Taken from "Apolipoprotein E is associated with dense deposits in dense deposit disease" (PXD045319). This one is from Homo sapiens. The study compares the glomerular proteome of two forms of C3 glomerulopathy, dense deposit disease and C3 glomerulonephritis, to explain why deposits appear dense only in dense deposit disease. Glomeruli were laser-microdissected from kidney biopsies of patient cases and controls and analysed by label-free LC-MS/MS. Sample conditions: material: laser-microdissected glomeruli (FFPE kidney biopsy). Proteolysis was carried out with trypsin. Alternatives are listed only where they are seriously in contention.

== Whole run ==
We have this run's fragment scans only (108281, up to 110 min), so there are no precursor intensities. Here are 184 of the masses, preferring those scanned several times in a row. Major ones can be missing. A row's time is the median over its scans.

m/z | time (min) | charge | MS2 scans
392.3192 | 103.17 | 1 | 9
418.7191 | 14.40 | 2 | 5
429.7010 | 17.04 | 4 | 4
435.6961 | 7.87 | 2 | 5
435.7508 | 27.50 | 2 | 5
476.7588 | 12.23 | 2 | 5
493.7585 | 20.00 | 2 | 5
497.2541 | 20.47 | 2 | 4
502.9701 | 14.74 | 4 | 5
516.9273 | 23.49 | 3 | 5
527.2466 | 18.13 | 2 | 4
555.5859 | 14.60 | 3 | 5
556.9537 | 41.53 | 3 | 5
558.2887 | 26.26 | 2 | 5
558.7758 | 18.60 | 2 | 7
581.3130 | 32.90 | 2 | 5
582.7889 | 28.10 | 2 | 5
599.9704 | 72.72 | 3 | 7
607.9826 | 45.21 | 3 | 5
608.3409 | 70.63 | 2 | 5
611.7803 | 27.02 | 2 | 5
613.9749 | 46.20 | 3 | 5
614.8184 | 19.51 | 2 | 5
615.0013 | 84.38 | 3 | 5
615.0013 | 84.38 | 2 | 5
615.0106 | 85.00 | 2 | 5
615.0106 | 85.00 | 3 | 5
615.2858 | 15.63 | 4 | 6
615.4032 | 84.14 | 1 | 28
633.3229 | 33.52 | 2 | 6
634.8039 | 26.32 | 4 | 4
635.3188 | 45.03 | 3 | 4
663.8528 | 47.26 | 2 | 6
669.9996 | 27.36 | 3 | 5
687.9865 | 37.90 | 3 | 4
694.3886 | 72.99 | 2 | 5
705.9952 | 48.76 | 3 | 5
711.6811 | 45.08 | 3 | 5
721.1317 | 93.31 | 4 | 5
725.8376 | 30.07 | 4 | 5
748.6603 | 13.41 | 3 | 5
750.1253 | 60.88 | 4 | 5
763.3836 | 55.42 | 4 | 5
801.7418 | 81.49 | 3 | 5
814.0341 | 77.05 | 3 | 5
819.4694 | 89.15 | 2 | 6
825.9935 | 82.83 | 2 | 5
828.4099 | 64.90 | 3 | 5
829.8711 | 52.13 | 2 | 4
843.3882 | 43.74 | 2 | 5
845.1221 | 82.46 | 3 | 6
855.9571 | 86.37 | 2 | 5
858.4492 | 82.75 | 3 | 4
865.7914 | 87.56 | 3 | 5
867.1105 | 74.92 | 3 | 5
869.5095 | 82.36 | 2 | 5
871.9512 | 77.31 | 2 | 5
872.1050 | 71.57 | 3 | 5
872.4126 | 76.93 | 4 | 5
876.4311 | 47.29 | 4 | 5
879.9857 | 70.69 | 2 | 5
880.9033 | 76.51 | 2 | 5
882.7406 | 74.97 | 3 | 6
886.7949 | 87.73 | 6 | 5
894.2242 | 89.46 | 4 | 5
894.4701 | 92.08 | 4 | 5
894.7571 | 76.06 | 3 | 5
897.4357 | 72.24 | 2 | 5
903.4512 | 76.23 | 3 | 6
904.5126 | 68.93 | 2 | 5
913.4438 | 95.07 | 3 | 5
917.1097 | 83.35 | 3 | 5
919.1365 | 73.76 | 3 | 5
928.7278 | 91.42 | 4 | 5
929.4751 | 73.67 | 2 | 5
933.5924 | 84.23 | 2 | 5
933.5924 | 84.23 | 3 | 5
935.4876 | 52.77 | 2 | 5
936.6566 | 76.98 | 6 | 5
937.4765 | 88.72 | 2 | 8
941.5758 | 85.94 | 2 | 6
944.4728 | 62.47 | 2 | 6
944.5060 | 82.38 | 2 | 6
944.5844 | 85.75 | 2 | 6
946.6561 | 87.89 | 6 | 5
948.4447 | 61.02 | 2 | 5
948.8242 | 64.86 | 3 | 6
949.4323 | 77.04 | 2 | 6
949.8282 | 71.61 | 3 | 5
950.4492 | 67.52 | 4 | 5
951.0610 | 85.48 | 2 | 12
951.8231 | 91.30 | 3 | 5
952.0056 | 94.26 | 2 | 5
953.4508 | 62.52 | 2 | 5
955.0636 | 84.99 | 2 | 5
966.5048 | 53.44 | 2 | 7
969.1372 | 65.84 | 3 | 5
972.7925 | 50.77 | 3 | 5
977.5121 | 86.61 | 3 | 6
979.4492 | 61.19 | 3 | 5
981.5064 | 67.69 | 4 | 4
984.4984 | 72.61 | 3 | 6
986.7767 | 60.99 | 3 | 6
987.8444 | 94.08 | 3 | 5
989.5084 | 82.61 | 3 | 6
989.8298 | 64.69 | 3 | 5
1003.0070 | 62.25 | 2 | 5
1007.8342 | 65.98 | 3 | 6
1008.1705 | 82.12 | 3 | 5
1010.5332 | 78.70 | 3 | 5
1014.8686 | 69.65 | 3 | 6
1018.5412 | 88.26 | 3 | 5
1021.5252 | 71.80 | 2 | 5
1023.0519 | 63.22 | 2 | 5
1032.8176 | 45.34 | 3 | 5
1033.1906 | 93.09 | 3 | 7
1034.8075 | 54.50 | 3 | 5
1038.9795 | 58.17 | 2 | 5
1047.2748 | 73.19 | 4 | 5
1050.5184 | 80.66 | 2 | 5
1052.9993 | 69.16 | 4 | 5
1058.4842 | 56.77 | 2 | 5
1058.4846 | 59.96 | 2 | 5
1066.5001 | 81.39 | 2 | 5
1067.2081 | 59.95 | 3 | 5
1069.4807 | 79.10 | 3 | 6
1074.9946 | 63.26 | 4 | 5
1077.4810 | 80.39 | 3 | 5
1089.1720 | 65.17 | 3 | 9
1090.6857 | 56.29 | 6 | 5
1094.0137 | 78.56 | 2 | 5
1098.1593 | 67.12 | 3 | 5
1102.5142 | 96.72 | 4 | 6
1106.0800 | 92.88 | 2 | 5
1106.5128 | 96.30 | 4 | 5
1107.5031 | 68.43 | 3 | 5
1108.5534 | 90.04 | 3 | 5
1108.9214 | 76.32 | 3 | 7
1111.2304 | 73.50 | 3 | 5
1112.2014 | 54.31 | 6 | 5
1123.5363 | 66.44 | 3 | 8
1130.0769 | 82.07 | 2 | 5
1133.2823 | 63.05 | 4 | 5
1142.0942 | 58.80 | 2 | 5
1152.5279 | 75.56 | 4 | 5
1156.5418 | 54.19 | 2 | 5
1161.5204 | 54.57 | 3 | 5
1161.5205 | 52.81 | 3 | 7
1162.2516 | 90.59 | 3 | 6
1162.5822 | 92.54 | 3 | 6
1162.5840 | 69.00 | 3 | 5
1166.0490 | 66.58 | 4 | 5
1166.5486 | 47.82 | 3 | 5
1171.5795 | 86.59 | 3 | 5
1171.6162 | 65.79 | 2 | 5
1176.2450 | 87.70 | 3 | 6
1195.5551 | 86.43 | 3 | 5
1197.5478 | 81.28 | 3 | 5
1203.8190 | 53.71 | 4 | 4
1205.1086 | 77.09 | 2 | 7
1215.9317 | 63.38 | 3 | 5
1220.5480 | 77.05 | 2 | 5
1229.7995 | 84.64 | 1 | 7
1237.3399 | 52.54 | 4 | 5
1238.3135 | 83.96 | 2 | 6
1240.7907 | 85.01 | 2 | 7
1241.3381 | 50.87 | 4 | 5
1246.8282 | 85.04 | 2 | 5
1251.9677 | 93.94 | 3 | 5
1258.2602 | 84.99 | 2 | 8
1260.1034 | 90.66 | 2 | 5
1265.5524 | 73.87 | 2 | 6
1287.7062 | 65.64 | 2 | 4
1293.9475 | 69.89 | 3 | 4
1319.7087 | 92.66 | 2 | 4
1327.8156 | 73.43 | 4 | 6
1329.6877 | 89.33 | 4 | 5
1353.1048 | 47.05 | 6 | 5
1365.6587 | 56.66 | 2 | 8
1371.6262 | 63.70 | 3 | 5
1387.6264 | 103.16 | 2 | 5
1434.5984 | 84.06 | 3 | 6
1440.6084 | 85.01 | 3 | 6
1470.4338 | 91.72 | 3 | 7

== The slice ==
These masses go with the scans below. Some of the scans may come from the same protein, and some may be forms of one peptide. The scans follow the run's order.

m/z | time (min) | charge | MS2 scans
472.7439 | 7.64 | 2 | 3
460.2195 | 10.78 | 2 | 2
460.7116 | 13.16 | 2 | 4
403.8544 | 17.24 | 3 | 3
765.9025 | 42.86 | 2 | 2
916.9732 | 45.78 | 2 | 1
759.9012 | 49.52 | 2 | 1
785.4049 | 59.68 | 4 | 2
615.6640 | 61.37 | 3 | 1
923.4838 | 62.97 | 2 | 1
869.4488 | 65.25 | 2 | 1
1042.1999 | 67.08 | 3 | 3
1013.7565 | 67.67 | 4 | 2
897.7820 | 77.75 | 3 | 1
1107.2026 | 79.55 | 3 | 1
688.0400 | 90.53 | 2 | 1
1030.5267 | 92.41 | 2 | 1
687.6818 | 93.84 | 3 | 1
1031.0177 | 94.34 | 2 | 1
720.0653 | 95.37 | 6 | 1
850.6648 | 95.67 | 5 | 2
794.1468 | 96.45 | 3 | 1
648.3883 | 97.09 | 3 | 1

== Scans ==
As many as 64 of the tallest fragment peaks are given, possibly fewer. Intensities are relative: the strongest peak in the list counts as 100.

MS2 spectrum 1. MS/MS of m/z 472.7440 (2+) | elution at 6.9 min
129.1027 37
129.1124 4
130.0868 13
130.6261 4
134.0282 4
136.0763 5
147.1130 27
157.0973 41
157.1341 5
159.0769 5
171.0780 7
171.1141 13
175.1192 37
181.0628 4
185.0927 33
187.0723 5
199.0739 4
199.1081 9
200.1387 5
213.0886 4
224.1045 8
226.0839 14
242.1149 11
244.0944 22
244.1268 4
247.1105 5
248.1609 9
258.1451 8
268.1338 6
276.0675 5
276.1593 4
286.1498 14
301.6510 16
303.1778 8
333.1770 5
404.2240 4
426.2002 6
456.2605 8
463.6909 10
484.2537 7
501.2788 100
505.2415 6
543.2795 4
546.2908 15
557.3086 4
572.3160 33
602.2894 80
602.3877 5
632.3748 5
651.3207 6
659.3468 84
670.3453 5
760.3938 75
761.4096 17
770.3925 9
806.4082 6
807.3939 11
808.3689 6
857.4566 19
Fragment annotation: 129.1124 Imm-R, 157.0973 a_2, 159.0769 int(SA), 171.1141 int(PT-CO), 175.1192 y_1, 185.0927 b_2, 199.1081 int(PT), 258.1451 a_3, 268.1338 b_3-H2O, 286.1498 y_2-NH3, 303.1778 y_2, 404.2240 y_3, 426.2002 b_5-H2O, 484.2537 y_4-NH3, 501.2788 y_4, 572.3160 y_5, 659.3468 y_6, 760.3938 y_7, 857.4566 y_8
Suggested sequence: SPTSAPTQR
ID confidence: almost certain, 99%
Protein: Tensin-2 (TNS2, Q63HR2)

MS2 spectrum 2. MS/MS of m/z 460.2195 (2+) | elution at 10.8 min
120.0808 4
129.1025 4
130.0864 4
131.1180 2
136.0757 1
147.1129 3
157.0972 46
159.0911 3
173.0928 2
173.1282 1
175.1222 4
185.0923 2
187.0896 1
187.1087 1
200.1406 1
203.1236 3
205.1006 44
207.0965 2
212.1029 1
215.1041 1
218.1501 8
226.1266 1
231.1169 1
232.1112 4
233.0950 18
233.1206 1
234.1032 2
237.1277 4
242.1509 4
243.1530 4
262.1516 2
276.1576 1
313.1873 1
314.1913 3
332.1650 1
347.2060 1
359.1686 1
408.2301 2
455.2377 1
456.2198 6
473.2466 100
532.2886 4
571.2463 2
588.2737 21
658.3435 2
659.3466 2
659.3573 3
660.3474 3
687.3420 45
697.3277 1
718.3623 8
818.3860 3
Fragment annotation: 175.1222 y_1, 187.1087 int(VD-CO), 203.1236 int(MV-CO), 205.1006 a_2, 212.1029 int(PN), 215.1041 int(VD), 231.1169 int(MV), 233.0950 b_2, 237.1277 y_4++, 262.1516 y_2, 332.1650 b_3, 359.1686 y_3-NH3, 455.2377 y_4-H2O, 456.2198 y_4-NH3, 473.2466 y_4, 571.2463 y_5-NH3, 588.2737 y_5, 687.3420 y_6, 818.3860 y_7
Suggested sequence: TMVDPNSR
ID confidence: almost certain, 99%
Protein: Alpha-parvin (PARVA, Q9NVD7)

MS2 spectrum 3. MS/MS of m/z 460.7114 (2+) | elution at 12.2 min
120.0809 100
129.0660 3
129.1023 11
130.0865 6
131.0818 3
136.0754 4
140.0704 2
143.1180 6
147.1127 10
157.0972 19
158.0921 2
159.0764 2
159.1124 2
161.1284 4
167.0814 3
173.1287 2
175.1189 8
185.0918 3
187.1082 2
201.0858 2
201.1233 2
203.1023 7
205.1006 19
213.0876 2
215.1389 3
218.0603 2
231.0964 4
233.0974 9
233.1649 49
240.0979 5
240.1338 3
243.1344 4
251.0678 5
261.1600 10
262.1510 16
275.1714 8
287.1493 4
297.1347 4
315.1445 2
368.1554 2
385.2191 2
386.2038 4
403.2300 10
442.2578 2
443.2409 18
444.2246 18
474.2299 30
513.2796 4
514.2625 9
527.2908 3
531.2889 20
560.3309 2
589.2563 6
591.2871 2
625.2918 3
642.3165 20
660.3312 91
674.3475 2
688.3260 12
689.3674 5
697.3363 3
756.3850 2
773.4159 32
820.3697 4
Relative to scan 2, the neutral mass is about 0.98 Da heavier. The peaks in common include that scan's b_2, y_1 and y_2. Shifted by that mass: that scan's y_4 to 474.2299, y_5 to 589.2563, y_6 to 688.3260.
Fragment annotation: 158.0921 y_1-NH3, 175.1189 y_1, 205.1006 a_2, 233.0974 b_2, 262.1510 y_2, 474.2299 y_4, 589.2563 y_5, 688.3260 y_6
Suggested sequence: TMVDPN[+0.9840]SR
ID confidence: almost certain, 98%
Protein: Alpha-parvin (PARVA, Q9NVD7)

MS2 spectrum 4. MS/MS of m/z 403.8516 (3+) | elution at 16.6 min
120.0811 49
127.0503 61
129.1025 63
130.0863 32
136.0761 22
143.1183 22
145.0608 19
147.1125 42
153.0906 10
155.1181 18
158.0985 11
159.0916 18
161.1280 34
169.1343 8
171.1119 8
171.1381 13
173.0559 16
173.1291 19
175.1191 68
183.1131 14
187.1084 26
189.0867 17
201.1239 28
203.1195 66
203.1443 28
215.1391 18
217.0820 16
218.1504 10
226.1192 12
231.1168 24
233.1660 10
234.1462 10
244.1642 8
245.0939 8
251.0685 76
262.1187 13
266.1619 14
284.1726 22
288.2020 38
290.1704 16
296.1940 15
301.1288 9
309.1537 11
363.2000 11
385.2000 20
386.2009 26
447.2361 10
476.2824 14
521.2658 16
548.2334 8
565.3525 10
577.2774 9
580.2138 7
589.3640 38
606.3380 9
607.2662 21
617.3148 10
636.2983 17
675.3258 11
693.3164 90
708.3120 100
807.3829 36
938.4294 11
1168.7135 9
Fragment annotation: 129.1025 y_1-H2O, 130.0863 y_1-NH3, 136.0761 Imm-Y, 145.0608 a_2, 147.1125 y_1, 173.0559 b_2, 266.1619 y_2-H2O, 284.1726 y_2, 447.2361 y_3, 607.2662 y_4, 708.3120 y_5, 807.3829 y_6, 938.4294 y_7
Suggested sequence: GDVMVTC[+57.0215]YHK
ID confidence: almost certain, 99%
Protein: Tensin-2 (TNS2, Q63HR2)

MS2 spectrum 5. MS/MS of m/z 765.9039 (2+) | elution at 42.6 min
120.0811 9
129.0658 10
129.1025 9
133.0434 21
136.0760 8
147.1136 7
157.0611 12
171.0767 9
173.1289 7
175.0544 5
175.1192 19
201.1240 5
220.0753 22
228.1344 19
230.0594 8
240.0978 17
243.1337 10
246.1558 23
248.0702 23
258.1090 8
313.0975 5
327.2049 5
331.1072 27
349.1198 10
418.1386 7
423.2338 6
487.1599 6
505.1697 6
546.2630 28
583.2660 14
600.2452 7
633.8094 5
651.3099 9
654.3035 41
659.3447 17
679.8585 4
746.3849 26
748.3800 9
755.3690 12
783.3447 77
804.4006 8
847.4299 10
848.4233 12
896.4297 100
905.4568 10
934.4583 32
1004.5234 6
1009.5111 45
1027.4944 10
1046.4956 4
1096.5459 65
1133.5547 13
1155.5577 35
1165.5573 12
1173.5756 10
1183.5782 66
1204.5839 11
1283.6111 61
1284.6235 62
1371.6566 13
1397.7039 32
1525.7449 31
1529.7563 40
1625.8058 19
Fragment annotation: 129.1025 y_1-H2O, 147.1136 y_1, 228.1344 b_2, 327.2049 b_3, 804.4006 y_7, 905.4568 y_8, 1004.5234 y_9, 1133.5547 y_10, 1204.5839 y_11
Suggested sequence: LNVAEVTQSEIAQ[+0.9840]K
ID confidence: about even, 40%
Alternatives: LNVAEVTQ[+0.9840]SEIAQK [less likely, 30%]
These differ only in where the modification sits.
Protein: Alpha-parvin (PARVA, Q9NVD7), if the peptide is right

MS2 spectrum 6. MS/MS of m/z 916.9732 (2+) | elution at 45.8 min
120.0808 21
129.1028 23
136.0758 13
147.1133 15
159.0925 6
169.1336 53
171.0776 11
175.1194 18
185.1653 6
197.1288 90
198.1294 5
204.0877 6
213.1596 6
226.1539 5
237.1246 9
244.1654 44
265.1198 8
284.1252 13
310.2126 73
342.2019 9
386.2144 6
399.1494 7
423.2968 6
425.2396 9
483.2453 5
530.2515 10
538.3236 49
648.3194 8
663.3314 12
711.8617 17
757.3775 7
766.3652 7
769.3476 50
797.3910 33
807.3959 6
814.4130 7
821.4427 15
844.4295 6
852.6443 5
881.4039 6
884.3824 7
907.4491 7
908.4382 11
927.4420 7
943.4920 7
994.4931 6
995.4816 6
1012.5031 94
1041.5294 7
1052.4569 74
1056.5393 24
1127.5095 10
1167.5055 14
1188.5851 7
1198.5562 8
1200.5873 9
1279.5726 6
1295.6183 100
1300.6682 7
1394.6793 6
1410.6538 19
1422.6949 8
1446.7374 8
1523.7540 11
Fragment annotation: 129.1028 y_1-H2O, 147.1133 y_1, 169.1336 a_2, 185.1653 int(VI-CO), 197.1288 b_2, 213.1596 int(VI), 226.1539 y_2-H2O, 244.1654 y_2, 284.1252 int(DPA), 310.2126 b_3, 342.2019 int(ILD), 399.1494 int(DPAD), 423.2968 b_4, 530.2515 y_6, 538.3236 b_5, 648.3194 y_14++, 757.3775 y_8, 797.3910 y_9-NH3, 814.4130 y_9, 821.4427 b_8, 994.4931 y_11-H2O, 995.4816 y_11-NH3, 1012.5031 y_11, 1198.5562 y_13, 1295.6183 y_14, 1410.6538 y_15, 1523.7540 y_16
Suggested sequence: PVILDPADPTGNLGGGDPK
ID confidence: almost certain, 99%
Protein: 2'-5'-oligoadenylate synthase 1 (OAS1, P00973)

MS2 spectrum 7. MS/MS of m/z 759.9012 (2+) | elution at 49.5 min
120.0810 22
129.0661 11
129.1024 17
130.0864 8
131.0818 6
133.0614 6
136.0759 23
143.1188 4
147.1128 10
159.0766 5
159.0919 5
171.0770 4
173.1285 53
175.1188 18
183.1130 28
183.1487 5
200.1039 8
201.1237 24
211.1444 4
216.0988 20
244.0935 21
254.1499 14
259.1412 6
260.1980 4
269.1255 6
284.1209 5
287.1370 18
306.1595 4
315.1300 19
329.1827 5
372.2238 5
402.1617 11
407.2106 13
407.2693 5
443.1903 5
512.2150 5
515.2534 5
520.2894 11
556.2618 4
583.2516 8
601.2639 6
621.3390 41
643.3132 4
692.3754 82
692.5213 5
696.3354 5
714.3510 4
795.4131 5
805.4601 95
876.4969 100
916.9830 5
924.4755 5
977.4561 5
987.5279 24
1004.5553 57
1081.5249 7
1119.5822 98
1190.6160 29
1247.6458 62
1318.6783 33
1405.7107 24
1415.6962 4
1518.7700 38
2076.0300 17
Fragment annotation: 129.0661 int(AG), 131.0818 int(SA-CO), 159.0766 int(SA), 173.1285 a_2, 175.1188 y_1, 183.1130 b_2-H2O, 200.1039 int(QA), 201.1237 b_2, 216.0988 int(SAG), 244.0935 int(DQ), 254.1499 b_3-H2O, 287.1370 int(SAGA), 306.1595 y_2, 315.1300 int(ADQ), 329.1827 b_4, 407.2106 y_3, 520.2894 y_4, 621.3390 y_5, 692.3754 y_6, 696.3354 b_8-H2O, 805.4601 y_7, 876.4969 y_8, 987.5279 y_9-NH3, 1004.5553 y_9, 1119.5822 y_10, 1190.6160 y_11, 1247.6458 y_12, 1318.6783 y_13, 1405.7107 y_14
Suggested sequence: ISAGADQALATLTMR
ID confidence: almost certain, 99%
Protein: Tensin-2 (TNS2, Q63HR2)

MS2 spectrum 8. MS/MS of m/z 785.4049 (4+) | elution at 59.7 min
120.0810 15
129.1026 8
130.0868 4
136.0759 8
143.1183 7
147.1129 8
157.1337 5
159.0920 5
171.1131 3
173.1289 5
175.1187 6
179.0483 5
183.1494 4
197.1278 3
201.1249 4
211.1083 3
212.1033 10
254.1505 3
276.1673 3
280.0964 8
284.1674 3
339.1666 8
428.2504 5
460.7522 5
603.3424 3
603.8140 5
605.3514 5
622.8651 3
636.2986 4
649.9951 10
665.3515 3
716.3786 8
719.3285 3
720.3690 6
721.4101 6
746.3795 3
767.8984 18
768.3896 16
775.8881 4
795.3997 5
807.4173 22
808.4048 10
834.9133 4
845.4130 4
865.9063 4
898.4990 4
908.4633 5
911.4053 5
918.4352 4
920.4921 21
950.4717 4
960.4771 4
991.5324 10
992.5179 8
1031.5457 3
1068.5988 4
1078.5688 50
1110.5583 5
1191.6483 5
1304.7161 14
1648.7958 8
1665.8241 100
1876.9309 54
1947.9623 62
Fragment annotation: none
Suggested sequence: no confident match

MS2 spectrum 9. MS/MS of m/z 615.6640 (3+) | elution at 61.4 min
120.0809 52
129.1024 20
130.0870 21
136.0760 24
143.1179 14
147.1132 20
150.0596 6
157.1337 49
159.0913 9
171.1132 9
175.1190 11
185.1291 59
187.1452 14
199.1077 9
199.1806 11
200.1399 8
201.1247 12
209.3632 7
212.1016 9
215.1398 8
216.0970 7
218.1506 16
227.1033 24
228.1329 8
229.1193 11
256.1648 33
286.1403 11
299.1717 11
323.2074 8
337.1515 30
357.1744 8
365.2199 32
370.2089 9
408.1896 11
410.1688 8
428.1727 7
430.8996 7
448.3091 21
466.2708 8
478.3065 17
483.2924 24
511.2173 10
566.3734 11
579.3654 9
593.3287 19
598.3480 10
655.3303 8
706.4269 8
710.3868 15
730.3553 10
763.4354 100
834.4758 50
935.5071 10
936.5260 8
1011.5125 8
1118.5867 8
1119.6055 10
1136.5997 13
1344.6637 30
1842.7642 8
Fragment annotation: 120.0809 Imm-F, 129.1024 y_1-H2O, 130.0870 y_1-NH3, 143.1179 int(GL-CO), 147.1132 y_1, 157.1337 a_2, 171.1132 int(GL), 185.1291 b_2, 199.1077 int(PE-CO), 200.1399 y_2-H2O, 201.1247 y_2-NH3, 212.1016 int(NP), 216.0970 int(NT), 218.1506 y_2, 227.1033 int(PE), 228.1329 int(LN), 229.1193 int(LD), 256.1648 b_3, 286.1403 int(GLD), 299.1717 int(ALN), 365.2199 y_3, 370.2089 int(AALN), 466.2708 b_5-NH3, 478.3065 y_4, 483.2924 b_5, 593.3287 y_5, 730.3553 y_14-NH3++, 763.4354 y_7, 834.4758 y_8, 1011.5125 b_10, 1118.5867 y_11-H2O, 1136.5997 y_11
Suggested sequence: LAALNPESNTAGLDIFAK
ID confidence: almost certain, 99%
Protein: Chloride intracellular channel protein 1 (CLIC1, O00299)

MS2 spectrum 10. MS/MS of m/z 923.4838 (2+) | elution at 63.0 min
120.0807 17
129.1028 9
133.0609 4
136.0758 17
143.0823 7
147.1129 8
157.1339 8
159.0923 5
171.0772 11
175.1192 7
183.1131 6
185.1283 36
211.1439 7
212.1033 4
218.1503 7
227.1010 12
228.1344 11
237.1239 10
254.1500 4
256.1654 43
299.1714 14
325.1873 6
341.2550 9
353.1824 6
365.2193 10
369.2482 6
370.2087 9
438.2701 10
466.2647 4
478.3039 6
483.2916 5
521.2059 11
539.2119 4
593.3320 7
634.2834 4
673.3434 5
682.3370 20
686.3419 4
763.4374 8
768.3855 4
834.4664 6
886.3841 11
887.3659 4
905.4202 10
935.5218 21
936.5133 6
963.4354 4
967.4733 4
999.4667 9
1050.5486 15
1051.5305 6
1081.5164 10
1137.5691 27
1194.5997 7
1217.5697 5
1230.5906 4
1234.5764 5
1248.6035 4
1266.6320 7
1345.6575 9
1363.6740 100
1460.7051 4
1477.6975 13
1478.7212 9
Compared with scan 9, this peptide measures about 0.98 Da heavier. Recurring here: that scan's b_5, y_1, y_2, y_3, y_4, y_5, y_7 and y_8. Shifted by that mass: scan 9's y_11 to 1137.5691.
Fragment annotation: 120.0807 Imm-F, 129.1028 y_1-H2O, 143.0823 int(AA), 147.1129 y_1, 157.1339 a_2, 185.1283 b_2, 212.1033 int(NP), 218.1503 y_2, 227.1010 int(PE), 228.1344 int(LN), 256.1654 b_3, 299.1714 int(ALN), 325.1873 int(LNP), 341.2550 a_4, 365.2193 y_3, 369.2482 b_4, 370.2087 int(AALN), 466.2647 b_5-NH3, 478.3039 y_4, 483.2916 b_5, 593.3320 y_5, 673.3434 y_13-H2O++, 682.3370 y_13++, 763.4374 y_7, 834.4664 y_8, 935.5218 y_9, 1050.5486 y_10, 1137.5691 y_11, 1248.6035 y_12-H2O, 1266.6320 y_12, 1345.6575 y_13-H2O, 1363.6740 y_13, 1460.7051 y_14-NH3, 1477.6975 y_14
Suggested sequence: LAALNPESN[+0.9840]TAGLDIFAK
ID confidence: almost certain, 99%
Protein: Chloride intracellular channel protein 1 (CLIC1, O00299)

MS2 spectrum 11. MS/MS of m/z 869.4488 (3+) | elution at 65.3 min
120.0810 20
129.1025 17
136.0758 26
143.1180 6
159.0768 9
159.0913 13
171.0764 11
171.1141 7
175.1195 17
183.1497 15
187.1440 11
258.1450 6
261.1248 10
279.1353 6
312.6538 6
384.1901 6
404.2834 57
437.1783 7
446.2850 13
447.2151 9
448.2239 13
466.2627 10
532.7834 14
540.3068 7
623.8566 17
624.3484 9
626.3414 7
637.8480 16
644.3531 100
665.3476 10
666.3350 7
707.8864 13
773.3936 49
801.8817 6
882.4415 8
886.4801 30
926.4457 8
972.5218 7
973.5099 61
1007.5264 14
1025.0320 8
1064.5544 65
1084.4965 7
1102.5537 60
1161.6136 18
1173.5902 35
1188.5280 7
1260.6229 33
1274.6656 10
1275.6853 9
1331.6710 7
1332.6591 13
Fragment annotation: 136.0758 Imm-Y, 159.0768 int(AS), 159.0913 Imm-W, 175.1195 y_1, 261.1248 b_2, 448.2239 y_3, 532.7834 b_11++, 626.3414 y_5-H2O, 637.8480 b_13++, 644.3531 y_5, 665.3476 b_6, 666.3350 y_12++, 707.8864 b_15-H2O++, 773.3936 y_6, 886.4801 y_7, 973.5099 y_8, 1007.5264 b_10, 1064.5544 b_11, 1102.5537 y_9, 1161.6136 b_12, 1173.5902 y_10, 1260.6229 y_11, 1331.6710 y_12
Suggested sequence: YPLPGHLASAGPLASAESLEPVSWR as its M+1 isotope
ID confidence: highly likely, 90%
Protein: Tensin-2 (TNS2, Q63HR2)

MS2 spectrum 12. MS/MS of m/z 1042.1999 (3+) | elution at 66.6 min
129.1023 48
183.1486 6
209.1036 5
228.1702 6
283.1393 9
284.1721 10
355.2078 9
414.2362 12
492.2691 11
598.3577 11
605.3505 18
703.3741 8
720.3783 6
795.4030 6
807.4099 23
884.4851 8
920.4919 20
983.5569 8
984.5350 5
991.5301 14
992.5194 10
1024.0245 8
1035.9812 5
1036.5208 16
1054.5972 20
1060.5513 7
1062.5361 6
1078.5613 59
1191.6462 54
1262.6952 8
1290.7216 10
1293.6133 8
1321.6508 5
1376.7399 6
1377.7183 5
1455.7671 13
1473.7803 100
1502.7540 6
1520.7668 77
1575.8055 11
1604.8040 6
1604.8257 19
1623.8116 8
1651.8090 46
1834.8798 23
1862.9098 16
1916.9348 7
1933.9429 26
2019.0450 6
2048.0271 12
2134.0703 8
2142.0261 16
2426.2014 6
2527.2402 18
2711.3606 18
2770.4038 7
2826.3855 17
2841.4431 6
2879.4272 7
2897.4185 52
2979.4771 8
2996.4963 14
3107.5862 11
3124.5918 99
Fragment annotation: 129.1023 y_1-H2O, 209.1036 int(AH), 228.1702 b_2, 283.1393 int(PNA), 284.1721 y_2, 355.2078 y_3, 414.2362 b_4, 492.2691 y_4, 598.3577 b_6, 605.3505 y_5, 703.3741 b_14++, 720.3783 y_6, 807.4099 y_7, 884.4851 b_9, 920.4919 y_8, 983.5569 b_10, 991.5301 y_9, 1024.0245 b_20++, 1036.5208 precursor-NH3+++, 1054.5972 b_11, 1060.5513 y_10-H2O, 1062.5361 y_20-H2O++, 1078.5613 y_10, 1191.6462 b_12, 1262.6952 y_12, 1290.7216 b_13, 1376.7399 y_13, 1455.7671 y_14-H2O, 1473.7803 y_14, 1502.7540 b_15-H2O, 1520.7668 b_15, 1604.8257 y_15, 1623.8116 a_16, 1651.8090 b_16, 1834.8798 y_17, 1862.9098 b_18, 1916.9348 b_19-NH3, 1933.9429 b_19, 2134.0703 b_21, 2142.0261 y_20, 2426.2014 y_23, 2527.2402 y_24, 2711.3606 y_26, 2770.4038 b_27, 2826.3855 y_27, 2841.4431 b_28, 2879.4272 y_28-H2O, 2897.4185 y_28, 2979.4771 y_29-NH3, 2996.4963 y_29, 3124.5918 precursor
Suggested sequence: KVADALTNAVAHVDDMPNALSALSDLHAHK
ID confidence: almost certain, 99%
Protein: Hemoglobin subunit alpha (HBA1, P69905) (or a close relative)

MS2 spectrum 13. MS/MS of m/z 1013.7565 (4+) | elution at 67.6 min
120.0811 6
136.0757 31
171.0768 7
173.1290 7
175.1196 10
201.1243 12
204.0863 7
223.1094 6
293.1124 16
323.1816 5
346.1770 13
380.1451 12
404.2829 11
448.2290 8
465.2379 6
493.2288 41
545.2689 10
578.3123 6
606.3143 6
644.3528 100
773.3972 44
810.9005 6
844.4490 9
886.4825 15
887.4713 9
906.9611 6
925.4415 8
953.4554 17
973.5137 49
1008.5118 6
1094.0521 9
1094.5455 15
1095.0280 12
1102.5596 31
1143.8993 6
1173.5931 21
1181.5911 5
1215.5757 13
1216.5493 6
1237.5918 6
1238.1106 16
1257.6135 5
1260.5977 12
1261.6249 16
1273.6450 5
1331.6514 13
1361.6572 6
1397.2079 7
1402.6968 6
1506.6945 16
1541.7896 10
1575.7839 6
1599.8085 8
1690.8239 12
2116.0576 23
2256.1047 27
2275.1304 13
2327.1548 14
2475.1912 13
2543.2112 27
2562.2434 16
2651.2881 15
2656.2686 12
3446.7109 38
Fragment annotation: 136.0757 Imm-Y, 173.1290 a_2, 175.1196 y_1, 201.1243 b_2, 293.1124 int(YE), 346.1770 b_3-H2O, 380.1451 int(SYE), 448.2290 y_3, 465.2379 a_4, 493.2288 b_4, 606.3143 b_5, 644.3528 y_5, 773.3972 y_6, 886.4825 y_7, 973.5137 y_8, 1102.5596 y_9, 1173.5931 y_10, 1331.6514 y_12, 1541.7896 y_14, 3446.7109 y_33
Suggested sequence: LSYEIPTEEGGDRYPLPGHLASAGPLASAESLEPVSWR
ID confidence: highly likely, 90%
Protein: Tensin-2 (TNS2, Q63HR2)

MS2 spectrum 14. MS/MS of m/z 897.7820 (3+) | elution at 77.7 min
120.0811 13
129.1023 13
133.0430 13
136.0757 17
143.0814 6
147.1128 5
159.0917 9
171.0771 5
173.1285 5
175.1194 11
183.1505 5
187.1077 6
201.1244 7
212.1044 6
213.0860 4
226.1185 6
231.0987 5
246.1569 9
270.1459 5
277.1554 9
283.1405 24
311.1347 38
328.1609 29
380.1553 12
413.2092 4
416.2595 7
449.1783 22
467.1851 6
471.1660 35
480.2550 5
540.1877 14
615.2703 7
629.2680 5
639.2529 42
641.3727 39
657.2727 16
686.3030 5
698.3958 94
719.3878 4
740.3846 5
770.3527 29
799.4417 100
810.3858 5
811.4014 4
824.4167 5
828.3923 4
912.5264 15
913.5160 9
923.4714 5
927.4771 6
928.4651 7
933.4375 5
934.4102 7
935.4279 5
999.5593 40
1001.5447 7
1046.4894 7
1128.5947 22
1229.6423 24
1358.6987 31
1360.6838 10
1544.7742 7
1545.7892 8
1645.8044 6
Fragment annotation: 133.0430 Imm-C(cam), 136.0757 Imm-Y, 143.0814 int(AA), 173.1285 int(SL-CO), 175.1194 y_1, 187.1077 int(SV), 201.1244 int(SL), 212.1044 a_3, 213.0860 int(ET-H2O), 226.1185 int(PQ), 231.0987 int(ET), 246.1569 y_2, 277.1554 int(LY), 283.1405 a_4, 311.1347 b_4, 416.2595 y_4, 471.1660 b_5, 540.1877 b_6-H2O, 629.2680 a_7, 639.2529 b_7-H2O, 641.3727 y_6, 657.2727 b_7, 698.3958 y_7, 770.3527 b_8, 799.4417 y_8, 912.5264 y_9, 999.5593 y_10, 1046.4894 b_10, 1128.5947 y_11, 1229.6423 y_12, 1358.6987 y_13, 1544.7742 y_15, 1545.7892 y_15 13C
Suggested sequence: [-17.0265]-QGAAC[+57.0215]SVLYLTSVETESLTGPQAVAR
ID confidence: almost certain, 99%
Protein: Tensin-2 (TNS2, Q63HR2)

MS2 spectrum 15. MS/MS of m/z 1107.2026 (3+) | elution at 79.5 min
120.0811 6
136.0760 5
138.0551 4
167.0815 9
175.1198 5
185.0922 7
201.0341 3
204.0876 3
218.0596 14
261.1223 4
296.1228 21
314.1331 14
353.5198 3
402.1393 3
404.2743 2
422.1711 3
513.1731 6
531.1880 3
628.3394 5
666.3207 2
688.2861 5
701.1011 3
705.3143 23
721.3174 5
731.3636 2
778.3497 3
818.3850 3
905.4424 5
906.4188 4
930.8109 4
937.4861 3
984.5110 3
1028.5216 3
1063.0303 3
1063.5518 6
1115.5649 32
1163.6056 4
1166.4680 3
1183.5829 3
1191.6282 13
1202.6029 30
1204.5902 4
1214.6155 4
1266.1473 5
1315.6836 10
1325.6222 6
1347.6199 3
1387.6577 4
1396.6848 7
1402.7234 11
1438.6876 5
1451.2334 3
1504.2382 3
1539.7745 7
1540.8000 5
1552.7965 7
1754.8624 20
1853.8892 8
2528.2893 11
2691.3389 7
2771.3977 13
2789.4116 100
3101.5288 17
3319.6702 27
Fragment annotation: 120.0811 Imm-F, 136.0760 Imm-Y, 167.0815 int(PS-H2O), 175.1198 y_1, 185.0922 int(PS), 218.0596 b_2, 261.1223 int(PY), 296.1228 y_4-NH3++, 314.1331 int(PSE), 402.1393 b_4, 513.1731 b_5-H2O, 531.1880 b_5, 688.2861 y_5-NH3, 705.3143 y_5, 721.3174 int(PSEPYF), 818.3850 y_6, 905.4424 y_7, 1063.0303 y_19++, 1115.5649 y_9, 1191.6282 y_22++, 1202.6029 y_10, 1315.6836 y_11, 1402.7234 y_12, 1451.2334 y_26-NH3++, 1539.7745 y_13, 1754.8624 y_15, 2771.3977 y_25-H2O, 2789.4116 y_25
Suggested sequence: GC[+57.0215]PSEPYFGSLSALVSQHSISPISLPC[+57.0215]C[+57.0215]LR
ID confidence: almost certain, 99%
Protein: Tensin-2 (TNS2, Q63HR2)

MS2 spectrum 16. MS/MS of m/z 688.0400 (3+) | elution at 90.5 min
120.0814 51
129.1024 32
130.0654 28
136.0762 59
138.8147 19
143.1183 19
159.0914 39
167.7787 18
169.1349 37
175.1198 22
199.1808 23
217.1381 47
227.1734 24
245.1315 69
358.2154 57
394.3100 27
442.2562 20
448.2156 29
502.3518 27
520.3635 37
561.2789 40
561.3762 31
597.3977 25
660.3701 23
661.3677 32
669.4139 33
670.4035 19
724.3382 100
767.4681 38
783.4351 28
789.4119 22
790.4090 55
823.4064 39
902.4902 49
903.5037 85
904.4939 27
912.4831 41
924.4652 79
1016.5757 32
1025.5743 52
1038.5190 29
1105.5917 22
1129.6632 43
Fragment annotation: 136.0762 Imm-Y, 159.0914 Imm-W, 175.1198 y_1, 561.2789 y_4, 724.3382 y_5, 783.4351 b_7, 823.4064 y_6, 912.4831 b_8, 924.4652 y_7, 1025.5743 b_9
Suggested sequence: LPPQYALELLTVYAWER
ID confidence: almost certain, 98%
Protein: 2'-5'-oligoadenylate synthase 1 (OAS1, P00973)
Looks chimeric with: LMLLLEVISGER [z=2] - 245.1315 b_2, 358.2154 b_3, 448.2156 y_4, 660.3701 y_6, 789.4119 y_7, 902.4902 y_8

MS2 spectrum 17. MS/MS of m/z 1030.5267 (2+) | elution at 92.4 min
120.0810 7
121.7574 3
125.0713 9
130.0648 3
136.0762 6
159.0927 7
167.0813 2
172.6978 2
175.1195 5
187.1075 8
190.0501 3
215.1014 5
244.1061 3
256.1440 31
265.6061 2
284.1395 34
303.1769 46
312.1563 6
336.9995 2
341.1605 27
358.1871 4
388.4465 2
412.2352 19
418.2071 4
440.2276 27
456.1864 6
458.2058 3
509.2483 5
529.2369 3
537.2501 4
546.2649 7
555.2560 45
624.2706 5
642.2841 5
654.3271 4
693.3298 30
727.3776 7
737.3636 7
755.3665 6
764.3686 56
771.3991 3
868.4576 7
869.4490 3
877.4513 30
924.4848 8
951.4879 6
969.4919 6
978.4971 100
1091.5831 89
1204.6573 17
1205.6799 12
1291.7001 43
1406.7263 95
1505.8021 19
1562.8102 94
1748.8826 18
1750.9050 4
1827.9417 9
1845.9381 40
Fragment annotation: 120.0810 Imm-F, 159.0927 Imm-W, 175.1195 y_1, 187.1075 a_2, 215.1014 b_2, 244.1061 int(WG), 256.1440 int(PW-CO), 284.1395 int(PW), 303.1769 y_2, 312.1563 b_3, 341.1605 int(PWG), 418.2071 y_3, 440.2276 int(VPWG), 458.2058 int(WGVD), 529.2369 y_4-NH3, 537.2501 b_5-H2O, 546.2649 y_4, 555.2560 b_5, 642.2841 int(PWGVDS), 654.3271 b_6, 693.3298 y_5, 764.3686 y_6, 877.4513 y_7, 978.4971 y_8, 1091.5831 y_9, 1204.6573 y_10, 1291.7001 y_11, 1406.7263 y_12, 1505.8021 y_13, 1562.8102 y_14, 1748.8826 y_15, 1827.9417 y_16-H2O, 1845.9381 y_16
Suggested sequence: DVPWGVDSLITLAFQDQR
ID confidence: almost certain, 99%
Protein: Fascin (FSCN1, Q16658)

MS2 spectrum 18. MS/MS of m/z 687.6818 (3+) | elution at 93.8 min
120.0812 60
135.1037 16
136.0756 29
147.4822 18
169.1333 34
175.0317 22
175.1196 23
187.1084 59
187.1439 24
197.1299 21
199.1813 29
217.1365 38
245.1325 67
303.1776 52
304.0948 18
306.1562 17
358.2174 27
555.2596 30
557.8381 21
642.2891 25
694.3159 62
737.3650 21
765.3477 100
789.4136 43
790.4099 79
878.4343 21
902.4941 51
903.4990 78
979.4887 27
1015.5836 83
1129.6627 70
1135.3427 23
Compared with scan 17, the neutral mass is about 0.98 Da heavier. The peaks in common include scan 17's b_5, y_1 and y_2. Moved by the same mass: scan 17's y_5 to 694.3159, y_6 to 765.3477, y_7 to 878.4343, y_8 to 979.4887.
Fragment annotation: 120.0812 Imm-F, 175.1196 y_1, 187.1084 a_2, 303.1776 y_2, 555.2596 b_5, 642.2891 int(PWGVDS), 694.3159 y_5, 765.3477 y_6, 878.4343 y_7, 979.4887 y_8
Suggested sequence: DVPWGVDSLITLAFQ[+0.9840]DQR
ID confidence: highly likely, 85%
Protein: Fascin (FSCN1, Q16658)

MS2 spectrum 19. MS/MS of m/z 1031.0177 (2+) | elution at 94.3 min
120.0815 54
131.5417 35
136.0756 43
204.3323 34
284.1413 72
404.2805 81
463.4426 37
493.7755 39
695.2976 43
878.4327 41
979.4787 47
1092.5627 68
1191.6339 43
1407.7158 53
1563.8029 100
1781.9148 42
Fragment annotation: 120.0815 Imm-F, 878.4327 y_7, 979.4787 y_8, 1092.5627 y_9, 1407.7158 y_12, 1563.8029 y_14
Suggested sequence: DVPWGVDSLITLAFQ[+0.9840]DQR
ID confidence: about even, 45%
Alternatives: DVPWGVDSLITLAFQDQ[+0.9840]R [about even, 40%]
These differ only in where the modification sits.
Protein: Fascin (FSCN1, Q16658)

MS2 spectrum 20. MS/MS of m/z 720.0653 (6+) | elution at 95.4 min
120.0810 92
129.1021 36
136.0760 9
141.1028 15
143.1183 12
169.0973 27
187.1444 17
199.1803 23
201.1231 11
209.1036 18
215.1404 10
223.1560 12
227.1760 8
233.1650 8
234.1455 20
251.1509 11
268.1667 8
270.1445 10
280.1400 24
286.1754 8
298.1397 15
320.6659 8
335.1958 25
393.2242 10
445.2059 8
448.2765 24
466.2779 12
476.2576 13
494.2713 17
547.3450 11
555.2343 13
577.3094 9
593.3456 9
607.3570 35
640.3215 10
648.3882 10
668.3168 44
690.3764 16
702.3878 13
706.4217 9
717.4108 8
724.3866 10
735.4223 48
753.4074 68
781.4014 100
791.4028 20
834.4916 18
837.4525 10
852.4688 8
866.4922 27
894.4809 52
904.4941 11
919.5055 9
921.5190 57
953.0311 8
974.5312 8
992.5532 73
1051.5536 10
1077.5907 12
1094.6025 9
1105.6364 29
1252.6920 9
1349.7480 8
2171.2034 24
Fragment annotation: 120.0810 Imm-F, 129.1021 y_1-H2O, 141.1028 int(PA-CO), 143.1183 a_1, 169.0973 int(PA), 187.1444 int(TL-CO), 199.1803 int(LL-CO), 201.1231 int(LS), 209.1036 int(AH), 215.1404 int(TL), 223.1560 int(HL-CO), 227.1760 int(LL), 234.1455 y_2, 251.1509 int(HL), 268.1667 int(PAV), 270.1445 int(TPA), 280.1400 int(AAH), 286.1754 int(TLA), 298.1397 int(PAE), 335.1958 y_3, 393.2242 int(LAAH), 445.2059 int(PAEF), 448.2765 y_4, 476.2576 int(PAVHA), 547.3450 y_5, 640.3215 a_5, 648.3882 y_6, 668.3168 b_5, 717.4108 y_7-H2O, 735.4223 y_7, 753.4074 a_6, 781.4014 b_6, 834.4916 y_8, 866.4922 a_7, 894.4809 b_7, 904.4941 y_9-NH3, 921.5190 y_9, 992.5532 y_10, 1077.5907 y_21-NH3++, 1094.6025 b_9, 1105.6364 y_11, 1252.6920 y_12, 1349.7480 b_12, 2171.2034 y_21
Suggested sequence: [+57.0215]-LLSHC[+57.0215]LLVTLAAHLPAEFTPAVHASLDKFLASVSTVLTSK
ID confidence: less likely, 30%
Alternatives: LLSH[+57.0215]C[+57.0215]LLVTLAAHLPAEFTPAVHASLDKFLASVSTVLTSK [less likely, 10%]
These differ only in where the modification sits.
Protein: Hemoglobin subunit alpha (HBA1, P69905) (or a close relative), if the peptide is right

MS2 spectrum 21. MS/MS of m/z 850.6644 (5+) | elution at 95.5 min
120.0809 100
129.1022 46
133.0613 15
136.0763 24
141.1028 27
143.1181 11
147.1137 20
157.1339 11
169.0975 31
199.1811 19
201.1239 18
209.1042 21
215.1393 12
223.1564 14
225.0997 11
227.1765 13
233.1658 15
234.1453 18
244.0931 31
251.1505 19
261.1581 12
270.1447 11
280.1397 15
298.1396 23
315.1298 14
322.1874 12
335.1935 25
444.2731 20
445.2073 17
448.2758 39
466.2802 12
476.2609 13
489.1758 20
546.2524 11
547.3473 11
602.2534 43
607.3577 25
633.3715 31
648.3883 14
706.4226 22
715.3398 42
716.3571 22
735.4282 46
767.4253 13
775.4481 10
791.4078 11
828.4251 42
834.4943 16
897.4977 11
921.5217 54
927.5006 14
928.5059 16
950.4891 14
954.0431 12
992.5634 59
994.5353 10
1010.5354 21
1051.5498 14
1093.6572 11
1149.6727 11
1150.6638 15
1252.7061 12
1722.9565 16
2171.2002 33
Fragment annotation: 120.0809 Imm-F, 129.1022 y_1-H2O, 141.1028 int(PA-CO), 147.1137 y_1, 169.0975 int(PA), 199.1811 a_2, 201.1239 int(LS), 209.1042 int(AH), 215.1393 int(TL), 223.1564 int(HL-CO), 225.0997 int(SH), 227.1765 b_2, 233.1658 int(FL-CO), 234.1453 y_2, 251.1505 int(HL), 261.1581 int(FL), 270.1447 int(TPA), 280.1397 int(AAH), 298.1396 int(PAE), 322.1874 int(AHL), 335.1935 y_3, 445.2073 int(PAEF), 448.2758 y_4, 476.2609 int(PAVHA), 489.1758 int(LSHC[+47.9847]), 546.2524 int(PAEFT), 547.3473 y_5, 602.2534 b_5, 648.3883 y_6, 715.3398 b_6, 735.4282 y_7, 767.4253 b_14++, 828.4251 b_7, 834.4943 y_8, 921.5217 y_9, 927.5006 b_8, 928.5059 b_8 13C, 992.5634 y_10, 1010.5354 b_9-H2O, 1252.7061 y_12, 2171.2002 y_21
Suggested sequence: LLSHC[+47.9847]LLVTLAAHLPAEFTPAVHASLDKFLASVSTVLTSK
ID confidence: about even, 40%
Protein: Hemoglobin subunit alpha (HBA1, P69905) (or a close relative), if the peptide is right

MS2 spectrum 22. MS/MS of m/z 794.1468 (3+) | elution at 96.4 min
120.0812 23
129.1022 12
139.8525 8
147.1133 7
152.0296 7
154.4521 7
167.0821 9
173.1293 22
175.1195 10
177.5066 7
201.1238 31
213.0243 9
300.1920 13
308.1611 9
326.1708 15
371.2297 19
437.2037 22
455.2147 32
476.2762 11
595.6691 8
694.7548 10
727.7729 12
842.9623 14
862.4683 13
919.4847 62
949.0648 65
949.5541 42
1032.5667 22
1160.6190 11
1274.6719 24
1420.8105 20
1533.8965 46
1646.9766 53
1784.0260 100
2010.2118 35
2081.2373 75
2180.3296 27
Fragment annotation: 120.0812 Imm-F, 173.1293 a_2, 175.1195 y_1, 201.1238 b_2, 300.1920 b_3, 371.2297 b_4, 949.0648 y_16++, 1420.8105 y_12, 1533.8965 y_13, 1646.9766 y_14, 1784.0260 y_15, 2010.2118 y_17, 2081.2373 y_18, 2180.3296 y_19
Suggested sequence: SLVAILHLLVALSQYFRAPIR
ID confidence: highly likely, 90%
Protein: Alpha-parvin (PARVA, Q9NVD7)

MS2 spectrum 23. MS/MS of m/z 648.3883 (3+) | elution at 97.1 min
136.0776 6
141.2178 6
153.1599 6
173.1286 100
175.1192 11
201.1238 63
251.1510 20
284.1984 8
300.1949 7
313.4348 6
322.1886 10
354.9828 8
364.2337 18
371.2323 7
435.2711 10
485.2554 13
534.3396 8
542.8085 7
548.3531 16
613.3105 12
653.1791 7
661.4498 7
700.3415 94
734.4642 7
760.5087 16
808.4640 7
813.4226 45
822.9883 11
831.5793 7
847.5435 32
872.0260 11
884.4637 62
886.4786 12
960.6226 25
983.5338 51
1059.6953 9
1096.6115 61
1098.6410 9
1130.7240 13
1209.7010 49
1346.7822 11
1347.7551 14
Compared with scan 22, the neutral mass is about 437.28 Da lighter. Shared peaks include that scan's b_2, b_3, b_4 and y_1. Shifted by that mass: scan 22's y_12 to 983.5338 (y_8 here), y_13 to 1096.6115 (y_9 here), y_14 to 1209.7010 (y_10 here).
Fragment annotation: 136.0776 Imm-Y, 173.1286 a_2, 175.1192 y_1, 201.1238 b_2, 251.1510 int(LH), 284.1984 int(LVA), 300.1949 b_3, 322.1886 y_2, 364.2337 int(ILH), 371.2323 b_4, 435.2711 int(AILH), 485.2554 y_3, 613.3105 y_4, 700.3415 y_5, 734.4642 b_7, 813.4226 y_6, 847.5435 b_8, 872.0260 y_15++, 884.4637 y_7, 960.6226 b_9, 983.5338 y_8, 1059.6953 b_10, 1096.6115 y_9, 1130.7240 b_11, 1209.7010 y_10, 1346.7822 y_11
Suggested sequence: SLVAILHLLVALSQYFR
ID confidence: almost certain, 99%
Protein: Alpha-parvin (PARVA, Q9NVD7)

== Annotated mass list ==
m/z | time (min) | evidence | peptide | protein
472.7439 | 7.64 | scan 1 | SPTSAPTQR | TNS2
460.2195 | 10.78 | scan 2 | TMVDPNSR | PARVA
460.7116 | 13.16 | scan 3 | TMVDPN[+0.9840]SR | PARVA
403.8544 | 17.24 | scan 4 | GDVMVTC[+57.0215]YHK | TNS2
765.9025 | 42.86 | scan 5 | LNVAEVTQSEIAQ[+0.9840]K (only a guess) | PARVA, if the peptide is right
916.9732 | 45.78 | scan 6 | PVILDPADPTGNLGGGDPK | OAS1
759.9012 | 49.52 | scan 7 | ISAGADQALATLTMR | TNS2
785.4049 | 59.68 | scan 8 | not assigned | -
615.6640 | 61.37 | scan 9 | LAALNPESNTAGLDIFAK | CLIC1
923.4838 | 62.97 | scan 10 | LAALNPESN[+0.9840]TAGLDIFAK | CLIC1
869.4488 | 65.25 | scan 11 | YPLPGHLASAGPLASAESLEPVSWR as its M+1 isotope | TNS2
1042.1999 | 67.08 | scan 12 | KVADALTNAVAHVDDMPNALSALSDLHAHK | HBA1 (or a close relative)
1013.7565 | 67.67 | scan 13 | LSYEIPTEEGGDRYPLPGHLASAGPLASAESLEPVSWR | TNS2
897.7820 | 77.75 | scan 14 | [-17.0265]-QGAAC[+57.0215]SVLYLTSVETESLTGPQAVAR | TNS2
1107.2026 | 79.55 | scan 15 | GC[+57.0215]PSEPYFGSLSALVSQHSISPISLPC[+57.0215]C[+57.0215]LR | TNS2
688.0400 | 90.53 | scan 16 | LPPQYALELLTVYAWER | OAS1
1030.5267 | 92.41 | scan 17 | DVPWGVDSLITLAFQDQR | FSCN1
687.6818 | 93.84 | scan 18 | DVPWGVDSLITLAFQ[+0.9840]DQR | FSCN1
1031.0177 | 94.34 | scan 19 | DVPWGVDSLITLAFQ[+0.9840]DQR (site uncertain) | FSCN1
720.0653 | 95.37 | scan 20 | [+57.0215]-LLSHC[+57.0215]LLVTLAAHLPAEFTPAVHASLDKFLASVSTVLTSK (only a guess) | HBA1 (or a close relative), if the peptide is right
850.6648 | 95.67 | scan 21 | LLSHC[+47.9847]LLVTLAAHLPAEFTPAVHASLDKFLASVSTVLTSK (only a guess) | HBA1 (or a close relative), if the peptide is right
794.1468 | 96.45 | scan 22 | SLVAILHLLVALSQYFRAPIR | PARVA
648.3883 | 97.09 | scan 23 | SLVAILHLLVALSQYFR | PARVA

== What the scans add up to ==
- Scans 1, 4, 7, 11, 13, 14 and 15: 7 peptides of Tensin-2 (TNS2, Q63HR2). These scans cover residues 251-265, 362-371, 844-881, 931-939, 1215-1244 and 1272-1297 of its 1409 residues.
- Scans 2, 3, 22 and 23: 3 peptides of Alpha-parvin (PARVA, Q9NVD7). These scans cover residues 82-89 and 186-206 of its 372 residues. Scan 5 may belong here too.
- Scans 6 and 16: 2 peptides of 2'-5'-oligoadenylate synthase 1 (OAS1, P00973). These scans cover residues 226-242 and 296-314 of its 400 residues.